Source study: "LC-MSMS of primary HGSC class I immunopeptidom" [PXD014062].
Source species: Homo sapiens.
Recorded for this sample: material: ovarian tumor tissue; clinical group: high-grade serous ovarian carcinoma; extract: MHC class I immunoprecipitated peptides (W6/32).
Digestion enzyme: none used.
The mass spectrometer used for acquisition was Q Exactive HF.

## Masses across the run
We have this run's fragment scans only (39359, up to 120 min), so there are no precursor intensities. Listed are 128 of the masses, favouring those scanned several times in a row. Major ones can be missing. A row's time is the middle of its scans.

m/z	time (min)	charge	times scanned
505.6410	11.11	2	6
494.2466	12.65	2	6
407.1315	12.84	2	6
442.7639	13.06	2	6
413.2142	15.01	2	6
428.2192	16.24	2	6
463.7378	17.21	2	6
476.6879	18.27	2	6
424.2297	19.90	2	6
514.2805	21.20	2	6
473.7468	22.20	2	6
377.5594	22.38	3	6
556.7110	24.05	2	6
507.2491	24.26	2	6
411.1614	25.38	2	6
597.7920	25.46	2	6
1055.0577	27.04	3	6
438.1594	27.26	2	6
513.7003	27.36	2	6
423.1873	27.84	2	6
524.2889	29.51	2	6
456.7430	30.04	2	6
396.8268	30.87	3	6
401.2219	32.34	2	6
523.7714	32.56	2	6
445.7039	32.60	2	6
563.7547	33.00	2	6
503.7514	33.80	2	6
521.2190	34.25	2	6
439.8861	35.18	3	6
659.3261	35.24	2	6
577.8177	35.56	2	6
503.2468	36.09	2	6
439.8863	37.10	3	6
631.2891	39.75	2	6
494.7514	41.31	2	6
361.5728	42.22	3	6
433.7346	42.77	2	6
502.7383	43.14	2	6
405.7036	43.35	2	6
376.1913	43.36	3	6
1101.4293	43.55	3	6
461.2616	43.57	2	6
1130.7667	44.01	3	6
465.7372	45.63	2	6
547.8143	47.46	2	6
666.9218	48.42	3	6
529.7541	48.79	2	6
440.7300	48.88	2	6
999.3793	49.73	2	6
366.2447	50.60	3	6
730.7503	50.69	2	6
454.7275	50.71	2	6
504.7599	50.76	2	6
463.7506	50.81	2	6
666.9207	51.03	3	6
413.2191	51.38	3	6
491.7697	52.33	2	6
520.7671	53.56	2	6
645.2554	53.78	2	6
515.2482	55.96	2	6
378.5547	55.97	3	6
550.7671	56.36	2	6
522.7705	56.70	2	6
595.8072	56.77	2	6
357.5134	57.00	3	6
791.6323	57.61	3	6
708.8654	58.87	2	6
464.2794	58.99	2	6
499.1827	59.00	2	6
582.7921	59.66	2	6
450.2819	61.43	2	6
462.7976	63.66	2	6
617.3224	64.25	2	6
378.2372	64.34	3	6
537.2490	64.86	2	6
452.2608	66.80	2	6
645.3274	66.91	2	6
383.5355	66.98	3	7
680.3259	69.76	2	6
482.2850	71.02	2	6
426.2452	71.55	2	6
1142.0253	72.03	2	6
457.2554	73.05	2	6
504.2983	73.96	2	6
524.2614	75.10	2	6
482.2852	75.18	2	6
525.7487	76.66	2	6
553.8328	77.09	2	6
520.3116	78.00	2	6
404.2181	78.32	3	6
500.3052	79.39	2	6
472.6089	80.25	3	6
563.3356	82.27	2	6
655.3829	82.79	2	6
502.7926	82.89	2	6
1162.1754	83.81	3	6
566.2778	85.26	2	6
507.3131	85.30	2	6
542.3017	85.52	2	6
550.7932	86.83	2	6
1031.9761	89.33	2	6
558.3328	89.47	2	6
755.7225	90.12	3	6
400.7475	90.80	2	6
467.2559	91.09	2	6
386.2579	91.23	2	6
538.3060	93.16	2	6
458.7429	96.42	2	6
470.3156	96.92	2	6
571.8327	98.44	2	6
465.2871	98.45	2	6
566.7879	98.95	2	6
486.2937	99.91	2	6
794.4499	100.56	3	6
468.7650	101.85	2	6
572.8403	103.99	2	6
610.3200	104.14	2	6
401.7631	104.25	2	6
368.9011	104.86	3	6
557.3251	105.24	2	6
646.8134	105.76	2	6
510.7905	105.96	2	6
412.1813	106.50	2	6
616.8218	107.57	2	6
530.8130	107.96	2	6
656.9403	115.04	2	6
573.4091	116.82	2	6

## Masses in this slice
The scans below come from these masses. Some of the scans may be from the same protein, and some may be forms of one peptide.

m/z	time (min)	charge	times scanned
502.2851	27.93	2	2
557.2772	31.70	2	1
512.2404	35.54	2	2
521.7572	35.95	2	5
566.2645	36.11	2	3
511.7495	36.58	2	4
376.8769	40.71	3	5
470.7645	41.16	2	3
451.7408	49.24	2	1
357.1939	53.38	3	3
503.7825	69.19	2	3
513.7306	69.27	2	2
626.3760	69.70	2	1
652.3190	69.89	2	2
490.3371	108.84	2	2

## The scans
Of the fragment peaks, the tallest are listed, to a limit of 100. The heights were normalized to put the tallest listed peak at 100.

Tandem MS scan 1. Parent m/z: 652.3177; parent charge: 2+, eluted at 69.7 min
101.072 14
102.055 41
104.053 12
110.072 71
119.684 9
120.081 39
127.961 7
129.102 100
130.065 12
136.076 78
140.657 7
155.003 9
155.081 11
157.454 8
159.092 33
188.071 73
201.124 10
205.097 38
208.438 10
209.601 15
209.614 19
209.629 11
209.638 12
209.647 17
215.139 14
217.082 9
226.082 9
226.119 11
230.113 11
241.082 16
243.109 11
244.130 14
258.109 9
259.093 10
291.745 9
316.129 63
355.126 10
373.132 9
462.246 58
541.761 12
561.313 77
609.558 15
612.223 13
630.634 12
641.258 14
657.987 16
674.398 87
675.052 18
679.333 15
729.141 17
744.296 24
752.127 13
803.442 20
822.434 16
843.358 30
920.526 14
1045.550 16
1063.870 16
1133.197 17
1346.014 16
Peak identities: 674.40 y5 | 561.31 y4 | 462.25 y3 | 102.06 a1 | 205.10 y1 | 159.09 W immonium | 803.44 y6 | 241.08 b2-H2O | 1045.55 y8 | 101.07 Q immonium | 612.22 b5-H2O | 541.76 b9-NH3²⁺ | 355.13 b3-H2O | 259.09 b2 | 373.13 b3
Candidates, best first:
1) EENQELVTRW	almost certain
Protein: Autophagy-related protein 16-1 (ATG16L1, Q676U5)

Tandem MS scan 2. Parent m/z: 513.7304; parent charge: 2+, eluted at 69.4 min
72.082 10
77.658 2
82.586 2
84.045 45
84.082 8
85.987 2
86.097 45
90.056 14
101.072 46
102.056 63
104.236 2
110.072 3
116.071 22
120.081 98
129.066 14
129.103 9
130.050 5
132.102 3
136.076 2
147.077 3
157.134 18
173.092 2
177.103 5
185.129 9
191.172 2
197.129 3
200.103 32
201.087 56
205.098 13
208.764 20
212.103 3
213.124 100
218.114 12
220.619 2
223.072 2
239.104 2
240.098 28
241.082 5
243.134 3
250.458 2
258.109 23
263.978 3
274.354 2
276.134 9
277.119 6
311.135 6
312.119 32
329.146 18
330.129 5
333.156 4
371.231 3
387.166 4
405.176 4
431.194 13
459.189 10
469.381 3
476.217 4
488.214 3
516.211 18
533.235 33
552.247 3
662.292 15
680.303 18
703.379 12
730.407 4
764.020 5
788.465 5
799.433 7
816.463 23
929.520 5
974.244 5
Peak identities: 120.08 F immonium | 102.06 E immonium | 201.09 y2-NH3 | 101.07 a1 | 84.05 E-H2O immonium | 533.24 b5 | 200.10 y2-H2O | 312.12 b3-NH3 | 240.10 b2-H2O | 258.11 b2 | 329.15 b3 | 516.21 b5-NH3 | 680.30 b6 | 662.29 b6-H2O | 90.06 y1 | 205.10 internal-FG | 218.11 y2 | 459.19 b4-NH3 | 276.13 internal-AFG | 277.12 internal-FE | 311.14 b3-H2O | 241.08 b2-NH3 | 177.10 internal-FG-CO | 330.13 y3-NH3 | 476.22 b4 | 387.17 internal-FEQ-H2O | 405.18 internal-FEQ
Candidates, best first:
1) QEAFGFEQA	almost certain
Protein: Lysine-specific demethylase 5B (KDM5B, Q9UGL1)

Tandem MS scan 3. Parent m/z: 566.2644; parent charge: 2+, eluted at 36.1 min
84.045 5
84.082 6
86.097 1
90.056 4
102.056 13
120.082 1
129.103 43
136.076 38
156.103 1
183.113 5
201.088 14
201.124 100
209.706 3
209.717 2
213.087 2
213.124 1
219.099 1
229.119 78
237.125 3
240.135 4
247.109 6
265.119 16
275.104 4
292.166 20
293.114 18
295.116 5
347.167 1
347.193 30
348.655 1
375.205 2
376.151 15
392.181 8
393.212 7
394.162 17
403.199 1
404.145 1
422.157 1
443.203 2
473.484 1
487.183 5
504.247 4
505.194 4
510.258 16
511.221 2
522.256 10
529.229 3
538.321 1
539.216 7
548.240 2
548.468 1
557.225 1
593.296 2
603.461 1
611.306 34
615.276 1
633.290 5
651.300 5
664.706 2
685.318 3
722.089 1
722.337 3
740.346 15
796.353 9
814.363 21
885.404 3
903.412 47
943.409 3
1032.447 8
Peak identities: 201.12 a2 | 229.12 b2 | 903.41 y7 | 136.08 Y immonium | 611.31 y5 | 347.19 y3 | 292.17 internal-YK | 293.11 internal-EY | 394.16 internal-YET | 265.12 internal-TY | 510.26 y4 | 740.35 y6 | 376.15 internal-YET-H2O | 201.09 y2-H2O | 102.06 E immonium | 522.26 internal-ETYK | 1032.45 y8 | 392.18 b3 | 393.21 internal-TYK | 247.11 internal-TY-H2O | 84.08 K-NH3 immonium | 84.05 E-H2O immonium | 90.06 y1 | 275.10 internal-EY-H2O | 237.13 internal-TY-CO | 885.40 y7-H2O | 722.34 y6-H2O | 443.20 y7-H2O²⁺ | 593.30 y5-H2O | 375.21 internal-TYK-H2O | 557.23 internal-YETY | 404.15 internal-EYE-H2O | 219.10 y2 | 422.16 internal-EYE
Candidates, best first:
1) VEYETYKEA	almost certain
Protein: RNA-binding protein 8A (RBM8A, Q9Y5S9)

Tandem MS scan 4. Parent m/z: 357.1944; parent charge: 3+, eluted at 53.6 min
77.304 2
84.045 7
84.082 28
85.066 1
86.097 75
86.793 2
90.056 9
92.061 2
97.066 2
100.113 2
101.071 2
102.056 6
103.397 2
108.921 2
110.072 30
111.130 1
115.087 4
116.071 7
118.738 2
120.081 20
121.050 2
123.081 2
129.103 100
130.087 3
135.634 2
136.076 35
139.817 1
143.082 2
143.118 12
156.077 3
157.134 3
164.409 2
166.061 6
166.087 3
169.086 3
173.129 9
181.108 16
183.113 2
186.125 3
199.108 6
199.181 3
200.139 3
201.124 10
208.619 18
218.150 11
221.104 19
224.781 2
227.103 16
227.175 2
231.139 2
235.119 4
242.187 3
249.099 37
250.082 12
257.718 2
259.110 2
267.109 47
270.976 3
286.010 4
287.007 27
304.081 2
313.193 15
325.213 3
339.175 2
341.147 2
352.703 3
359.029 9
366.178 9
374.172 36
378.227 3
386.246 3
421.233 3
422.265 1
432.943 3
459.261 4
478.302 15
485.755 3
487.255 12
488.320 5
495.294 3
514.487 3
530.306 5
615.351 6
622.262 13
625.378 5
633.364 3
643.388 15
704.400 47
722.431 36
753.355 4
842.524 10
Peak identities: 86.10 L/I immonium | 704.40 y6 | 374.17 internal-PEF | 110.07 H immonium | 84.08 K-NH3 immonium | 120.08 F immonium | 478.30 y4 | 487.26 internal-PEFL | 218.15 y2 | 201.12 a2 | 90.06 y1 | 366.18 b3 | 84.05 E-H2O immonium | 102.06 E immonium | 615.35 internal-PEFLK | 200.14 y2-H2O | 485.76 y8²⁺ | 352.70 y6²⁺ | 421.23 y7²⁺
Candidates, best first:
1) VEHPEFLKA	almost certain
Protein: Gelsolin (GSN, P06396)

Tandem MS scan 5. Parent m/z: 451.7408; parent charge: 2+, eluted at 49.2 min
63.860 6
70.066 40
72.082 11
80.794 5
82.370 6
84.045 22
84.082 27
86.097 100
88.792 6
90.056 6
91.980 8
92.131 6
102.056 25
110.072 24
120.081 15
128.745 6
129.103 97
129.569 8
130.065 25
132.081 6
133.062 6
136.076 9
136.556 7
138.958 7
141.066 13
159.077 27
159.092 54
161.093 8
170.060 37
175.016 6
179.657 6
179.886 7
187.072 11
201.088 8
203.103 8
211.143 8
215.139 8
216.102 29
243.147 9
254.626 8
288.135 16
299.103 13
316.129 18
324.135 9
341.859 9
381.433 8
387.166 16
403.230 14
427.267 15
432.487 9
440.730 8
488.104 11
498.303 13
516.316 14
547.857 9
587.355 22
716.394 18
Peak identities: 86.10 L/I immonium | 159.09 W immonium | 84.08 K-NH3 immonium | 102.06 E immonium | 84.05 E-H2O immonium | 587.36 y7 | 316.13 b2 | 716.39 y8 | 288.14 a2 | 387.17 b3 | 516.32 y6 | 403.23 y5 | 243.15 internal-GGK | 161.09 y2 | 90.06 y1
Candidates, best first:
1) WEALGGKAA	almost certain
Protein: Gelsolin (GSN, P06396)

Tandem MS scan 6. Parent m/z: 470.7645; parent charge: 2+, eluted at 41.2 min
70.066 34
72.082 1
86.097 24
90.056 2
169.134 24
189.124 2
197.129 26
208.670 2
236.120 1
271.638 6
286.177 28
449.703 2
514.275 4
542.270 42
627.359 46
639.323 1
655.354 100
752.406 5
Peak identities: 655.35 b6 | 627.36 a6 | 542.27 b5 | 70.07 P immonium | 286.18 y3 | 197.13 internal-PV | 86.10 L/I immonium | 169.13 internal-PV-CO | 271.64 b5²⁺ | 752.41 b7 | 514.28 a5 | 189.12 y2 | 90.06 y1 | 72.08 V immonium | 236.12 b4²⁺
Candidates, best first:
1) REGQALPVA	almost certain
Protein: Speckle targeted PIP5K1A-regulated poly(A) polymerase (TUT1, Q9H6E5)

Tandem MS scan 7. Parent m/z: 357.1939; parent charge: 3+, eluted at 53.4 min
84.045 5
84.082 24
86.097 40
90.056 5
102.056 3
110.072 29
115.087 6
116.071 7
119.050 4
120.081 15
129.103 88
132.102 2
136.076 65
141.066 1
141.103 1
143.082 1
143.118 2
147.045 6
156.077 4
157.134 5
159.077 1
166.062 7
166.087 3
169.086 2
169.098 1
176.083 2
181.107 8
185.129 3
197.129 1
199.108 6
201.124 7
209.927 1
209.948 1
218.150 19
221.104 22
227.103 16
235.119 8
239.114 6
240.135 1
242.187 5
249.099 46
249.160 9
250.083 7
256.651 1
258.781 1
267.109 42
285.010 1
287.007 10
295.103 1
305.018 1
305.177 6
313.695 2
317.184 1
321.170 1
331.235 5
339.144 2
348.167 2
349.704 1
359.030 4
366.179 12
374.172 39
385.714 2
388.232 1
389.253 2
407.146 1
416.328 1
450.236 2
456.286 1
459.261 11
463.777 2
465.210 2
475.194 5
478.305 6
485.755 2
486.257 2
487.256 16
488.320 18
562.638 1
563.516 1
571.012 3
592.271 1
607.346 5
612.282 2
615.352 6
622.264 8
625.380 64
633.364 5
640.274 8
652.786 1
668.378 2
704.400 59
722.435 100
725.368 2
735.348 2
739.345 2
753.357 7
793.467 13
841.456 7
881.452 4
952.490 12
The same precursor as scan 4 and at about the same time. Recurring here: that scan's b3, y1, y2, y4, y6 and y8²⁺.
Peak identities: 704.40 y6 | 86.10 L/I immonium | 374.17 internal-PEF | 110.07 H immonium | 84.08 K-NH3 immonium | 218.15 y2 | 487.26 internal-PEFL | 120.08 F immonium | 366.18 b3 | 952.49 y8-H2O | 841.46 y7 | 201.12 a2 | 478.31 y4 | 615.35 internal-PEFLK | 607.35 y5 | 90.06 y1 | 331.24 y3 | 84.05 E-H2O immonium | 102.06 E immonium | 389.25 internal-FLK | 348.17 b3-H2O | 485.76 y8²⁺ | 739.35 b6 | 592.27 b5
Candidates, best first:
1) VEHPEFLKA	almost certain
Protein: Gelsolin (GSN, P06396)

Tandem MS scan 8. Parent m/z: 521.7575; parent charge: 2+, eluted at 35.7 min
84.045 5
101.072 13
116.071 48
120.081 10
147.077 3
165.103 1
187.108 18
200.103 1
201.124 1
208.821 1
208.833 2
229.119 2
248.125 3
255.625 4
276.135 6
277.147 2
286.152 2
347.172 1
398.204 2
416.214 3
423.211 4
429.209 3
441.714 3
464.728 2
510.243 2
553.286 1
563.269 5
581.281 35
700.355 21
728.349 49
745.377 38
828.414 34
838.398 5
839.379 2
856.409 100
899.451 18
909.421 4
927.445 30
Peak identities: 856.41 b7 | 728.35 b6 | 116.07 y1 | 581.28 b5 | 828.41 a7 | 927.45 b8 | 700.36 a6 | 187.11 y2 | 899.45 a8 | 101.07 Q immonium | 120.08 F immonium | 276.14 internal-FQ | 84.05 E-H2O immonium | 838.40 b7-H2O | 563.27 b5-H2O | 255.63 b4²⁺ | 423.21 b3 | 510.24 b4 | 839.38 b7-NH3 | 286.15 b2 | 347.17 internal-AFQ | 200.10 internal-QA | 553.29 a5
Candidates, best first:
1) REHSAFQAP	almost certain
Protein: Translocating chain-associated membrane protein 1 (TRAM1, Q15629)

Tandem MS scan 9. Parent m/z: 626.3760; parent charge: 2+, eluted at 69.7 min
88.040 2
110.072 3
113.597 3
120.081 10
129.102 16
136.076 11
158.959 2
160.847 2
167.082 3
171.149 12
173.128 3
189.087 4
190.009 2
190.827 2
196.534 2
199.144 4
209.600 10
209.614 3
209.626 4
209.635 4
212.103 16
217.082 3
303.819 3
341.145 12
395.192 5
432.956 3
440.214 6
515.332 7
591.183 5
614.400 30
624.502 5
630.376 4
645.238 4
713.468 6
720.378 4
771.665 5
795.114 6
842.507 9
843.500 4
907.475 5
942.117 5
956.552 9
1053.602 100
Peak identities: 1053.60 y9 | 614.40 y5 | 212.10 internal-PN | 171.15 a2 | 341.15 internal-PNE | 956.55 y8 | 842.51 y7 | 515.33 y4 | 440.21 internal-VPNE | 713.47 y6 | 199.14 b2
Candidates, best first:
1) VVPNEVVVQRL	almost certain
Protein: Gelsolin (GSN, P06396)

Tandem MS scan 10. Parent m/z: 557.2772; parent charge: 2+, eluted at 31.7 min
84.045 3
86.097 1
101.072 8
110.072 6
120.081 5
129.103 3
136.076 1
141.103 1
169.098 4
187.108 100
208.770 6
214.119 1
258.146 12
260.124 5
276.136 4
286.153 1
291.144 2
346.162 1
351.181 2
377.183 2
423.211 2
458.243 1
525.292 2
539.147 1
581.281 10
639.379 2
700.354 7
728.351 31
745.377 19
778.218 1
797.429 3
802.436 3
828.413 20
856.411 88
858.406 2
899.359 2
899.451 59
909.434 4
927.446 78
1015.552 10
Against scan 8, this peptide measures about 71.04 Da heavier. The peaks in common include that scan's b2, b3, b5, b6, b7 and b8. Moved by the same mass, divided by the ion's charge: scan 8's b4²⁺ to 291.14 (b5²⁺ here), y1 to 187.11 (y2 here), y2 to 258.15 (y3 here).
Peak identities: 187.11 y2 | 856.41 b7 | 927.45 b8 | 899.45 a8 | 728.35 b6 | 828.41 a7 | 258.15 y3 | 581.28 b5 | 101.07 Q immonium | 700.35 a6 | 110.07 H immonium | 120.08 F immonium | 169.10 y2-H2O | 909.43 b8-H2O | 276.14 internal-FQ | 84.05 E-H2O immonium | 423.21 b3 | 291.14 b5²⁺ | 286.15 b2
Candidates, best first:
1) REHSAFQAPA	almost certain
Protein: Translocating chain-associated membrane protein 1 (TRAM1, Q15629)

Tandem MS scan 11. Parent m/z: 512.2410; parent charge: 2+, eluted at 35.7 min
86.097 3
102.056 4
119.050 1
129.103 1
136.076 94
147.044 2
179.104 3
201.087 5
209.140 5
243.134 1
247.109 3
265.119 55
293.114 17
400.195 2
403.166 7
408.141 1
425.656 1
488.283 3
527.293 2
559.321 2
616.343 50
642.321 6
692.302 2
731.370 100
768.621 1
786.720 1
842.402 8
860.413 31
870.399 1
Peak identities: 731.37 y7 | 136.08 Y immonium | 265.12 a2 | 616.34 y6 | 860.41 y8 | 293.11 b2 | 842.40 y8-H2O | 201.09 y2-H2O | 102.06 E immonium | 488.28 y4 | 86.10 L/I immonium | 559.32 y5 | 692.30 b6 | 400.20 internal-DGAR | 408.14 b3 | 243.13 internal-IE
Candidates, best first:
1) YEDGARIEA	almost certain
Protein: Serine/threonine-protein phosphatase PGAM5, mitochondrial (PGAM5, Q96HS1)

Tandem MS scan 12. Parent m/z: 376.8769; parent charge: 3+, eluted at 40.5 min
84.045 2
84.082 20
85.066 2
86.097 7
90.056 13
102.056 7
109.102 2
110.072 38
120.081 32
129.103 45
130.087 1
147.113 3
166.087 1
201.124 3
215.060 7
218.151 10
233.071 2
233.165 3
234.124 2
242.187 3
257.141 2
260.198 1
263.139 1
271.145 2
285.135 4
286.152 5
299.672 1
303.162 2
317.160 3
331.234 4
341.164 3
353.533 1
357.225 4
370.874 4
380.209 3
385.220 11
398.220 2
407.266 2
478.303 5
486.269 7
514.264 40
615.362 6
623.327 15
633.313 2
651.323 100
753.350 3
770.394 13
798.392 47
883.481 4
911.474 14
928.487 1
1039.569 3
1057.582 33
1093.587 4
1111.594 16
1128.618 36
Peak identities: 651.32 b5 | 798.39 b6 | 514.26 b4 | 110.07 H immonium | 1128.62 precursor | 120.08 F immonium | 84.08 K-NH3 immonium | 623.33 a5 | 911.47 b7 | 770.39 a6 | 90.06 y1 | 385.22 b3 | 218.15 y2 | 86.10 L/I immonium | 486.27 a4 | 102.06 E immonium | 615.36 y5 | 478.30 y4 | 286.15 b2 | 357.23 a3 | 883.48 a7 | 285.14 internal-HF | 370.87 precursor-H2O³⁺ | 331.23 y3 | 1039.57 b8 | 242.19 internal-LK | 201.12 y2-NH3 | 317.16 b5-H2O²⁺ | 84.05 E-H2O immonium | 398.22 internal-HFL | 633.31 b5-H2O | 257.14 internal-HF-CO | 299.67 y5-NH3²⁺
Candidates, best first:
1) REVEHFLKA	almost certain
Protein: Monocarboxylate transporter 4 (SLC16A3, O15427)

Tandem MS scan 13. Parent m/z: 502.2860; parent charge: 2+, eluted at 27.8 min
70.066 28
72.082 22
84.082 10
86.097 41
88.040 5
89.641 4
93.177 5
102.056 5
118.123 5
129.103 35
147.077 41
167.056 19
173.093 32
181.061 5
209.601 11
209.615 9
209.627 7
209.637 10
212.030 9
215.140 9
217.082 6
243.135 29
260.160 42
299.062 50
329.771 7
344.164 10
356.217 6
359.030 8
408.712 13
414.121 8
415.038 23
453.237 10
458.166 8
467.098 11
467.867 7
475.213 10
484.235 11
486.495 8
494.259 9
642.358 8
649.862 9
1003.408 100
Peak identities: no ion series assigned
Candidates, best first: not identified

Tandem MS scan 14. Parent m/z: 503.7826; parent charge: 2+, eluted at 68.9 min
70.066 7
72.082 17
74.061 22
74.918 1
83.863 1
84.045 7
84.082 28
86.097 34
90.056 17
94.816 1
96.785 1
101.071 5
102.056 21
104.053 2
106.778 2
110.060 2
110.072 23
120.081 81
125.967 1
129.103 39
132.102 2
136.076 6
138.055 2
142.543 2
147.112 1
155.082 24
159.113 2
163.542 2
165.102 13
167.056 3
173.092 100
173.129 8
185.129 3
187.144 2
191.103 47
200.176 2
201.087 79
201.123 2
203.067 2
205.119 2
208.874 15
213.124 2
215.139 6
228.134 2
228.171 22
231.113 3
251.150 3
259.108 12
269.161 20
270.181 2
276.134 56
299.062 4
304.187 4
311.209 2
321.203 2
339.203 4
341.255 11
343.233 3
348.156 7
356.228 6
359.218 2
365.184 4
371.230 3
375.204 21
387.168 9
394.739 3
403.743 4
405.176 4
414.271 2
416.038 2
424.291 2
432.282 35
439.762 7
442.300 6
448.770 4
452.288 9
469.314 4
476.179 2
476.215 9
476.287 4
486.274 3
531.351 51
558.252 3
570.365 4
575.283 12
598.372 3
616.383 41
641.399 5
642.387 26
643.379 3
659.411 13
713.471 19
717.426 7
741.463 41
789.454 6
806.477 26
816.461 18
Peak identities: 173.09 a2 | 120.08 F immonium | 201.09 b2 | 276.13 internal-FQ | 531.35 y5 | 191.10 y2 | 432.28 y4 | 86.10 L/I immonium | 84.08 K-NH3 immonium | 642.39 y6-NH3 | 806.48 y7 | 74.06 T immonium | 228.17 internal-VK | 375.20 internal-FQV | 102.06 E immonium | 816.46 b7 | 90.06 y1 | 72.08 V immonium | 659.41 y6 | 575.28 b5 | 341.26 internal-VKI | 476.22 b4 | 387.17 internal-EFQ-H2O | 348.16 b3 | 84.05 E-H2O immonium | 356.23 internal-QVK | 789.45 y7-NH3 | 215.14 internal-IT | 442.30 internal-VKIT | 641.40 y6-H2O | 101.07 Q immonium | 469.31 internal-QVKI | 304.19 y3 | 403.74 y7²⁺ | 405.18 internal-EFQ | 394.74 y7-H2O²⁺ | 343.23 internal-KIT | 558.25 b5-NH3 | 228.13 internal-QV | 414.27 y4-H2O | 187.14 internal-IT-CO | 200.18 internal-VK-CO | 321.20 y6-H2O²⁺
Candidates, best first:
1) AEFQVKITA	almost certain
Protein: Activating transcription factor 7-interacting protein 1 (ATF7IP, Q6VMQ6)

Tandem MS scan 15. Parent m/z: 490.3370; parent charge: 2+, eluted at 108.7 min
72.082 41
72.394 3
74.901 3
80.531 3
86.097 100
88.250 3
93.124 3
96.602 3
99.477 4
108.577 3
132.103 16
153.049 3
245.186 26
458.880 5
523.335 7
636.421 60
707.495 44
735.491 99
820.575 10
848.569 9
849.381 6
Peak identities: 86.10 L/I immonium | 735.49 b7 | 636.42 b6 | 707.50 a7 | 72.08 V immonium | 245.19 y2 | 132.10 y1 | 820.58 a8 | 848.57 b8 | 523.34 b5
Candidates, best first:
1) VRPGILVLI	highly likely
Protein: Ubiquitin-related modifier 1 (URM1, Q9BTM9)

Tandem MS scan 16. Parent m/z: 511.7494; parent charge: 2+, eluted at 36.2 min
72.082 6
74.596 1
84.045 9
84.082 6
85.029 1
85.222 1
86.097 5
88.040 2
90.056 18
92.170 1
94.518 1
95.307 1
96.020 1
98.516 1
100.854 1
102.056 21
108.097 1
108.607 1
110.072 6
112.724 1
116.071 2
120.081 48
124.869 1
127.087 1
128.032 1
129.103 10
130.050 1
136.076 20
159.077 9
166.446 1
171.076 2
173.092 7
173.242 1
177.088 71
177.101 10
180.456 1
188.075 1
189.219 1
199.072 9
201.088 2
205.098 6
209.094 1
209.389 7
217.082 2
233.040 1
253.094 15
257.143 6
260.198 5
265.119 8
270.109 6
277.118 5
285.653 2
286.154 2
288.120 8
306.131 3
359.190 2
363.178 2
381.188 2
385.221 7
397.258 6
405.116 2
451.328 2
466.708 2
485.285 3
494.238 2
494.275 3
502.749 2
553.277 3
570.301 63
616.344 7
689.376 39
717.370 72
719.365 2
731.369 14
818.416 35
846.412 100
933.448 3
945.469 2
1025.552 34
Peak identities: 846.41 b7 | 717.37 b6 | 177.09 y2 | 570.30 b5 | 120.08 F immonium | 689.38 a6 | 818.42 a7 | 102.06 E immonium | 90.06 y1 | 177.10 internal-GF-CO | 199.07 internal-ES-H2O | 84.05 E-H2O immonium | 159.08 y2-H2O | 288.12 y3-H2O | 385.22 b3 | 72.08 V immonium | 257.14 b4²⁺ | 205.10 internal-GF | 277.12 internal-FE | 933.45 b8 | 553.28 b5-NH3 | 306.13 y3 | 286.15 b2 | 359.19 b6²⁺ | 285.65 b5²⁺ | 502.75 precursor-H2O²⁺ | 217.08 internal-ES
Candidates, best first:
1) REVQGFESA	almost certain
Protein: Gelsolin (GSN, P06396)

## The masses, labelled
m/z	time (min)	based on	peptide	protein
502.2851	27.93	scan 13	not assigned	-
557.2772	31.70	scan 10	REHSAFQAPA	TRAM1
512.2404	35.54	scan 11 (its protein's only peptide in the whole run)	YEDGARIEA	PGAM5 (rests on one peptide)
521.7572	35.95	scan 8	REHSAFQAP	TRAM1
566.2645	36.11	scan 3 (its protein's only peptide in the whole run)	VEYETYKEA	RBM8A (rests on one peptide)
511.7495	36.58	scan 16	REVQGFESA	GSN
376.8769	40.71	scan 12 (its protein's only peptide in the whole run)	REVEHFLKA	SLC16A3 (rests on one peptide)
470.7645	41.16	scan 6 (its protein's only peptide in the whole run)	REGQALPVA	TUT1 (rests on one peptide)
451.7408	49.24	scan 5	WEALGGKAA	GSN
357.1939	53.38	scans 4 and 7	VEHPEFLKA	GSN
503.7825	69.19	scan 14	AEFQVKITA	ATF7IP
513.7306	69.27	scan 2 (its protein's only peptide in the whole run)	QEAFGFEQA	KDM5B (rests on one peptide)
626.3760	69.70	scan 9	VVPNEVVVQRL	GSN
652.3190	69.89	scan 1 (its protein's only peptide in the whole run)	EENQELVTRW	ATG16L1 (rests on one peptide)
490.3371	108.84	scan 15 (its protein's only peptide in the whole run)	VRPGILVLI	URM1 (rests on one peptide)

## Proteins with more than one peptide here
- Scans 4, 5, 7, 9 and 16: 4 peptides of Gelsolin (GSN, P06396). These scans cover residues 54-62, 147-155, 179-189 and 642-650 of its 782 residues.
- Scans 8 and 10: 2 peptides of Translocating chain-associated membrane protein 1 (TRAM1, Q15629). These scans cover residues 324-333 of its 374 residues.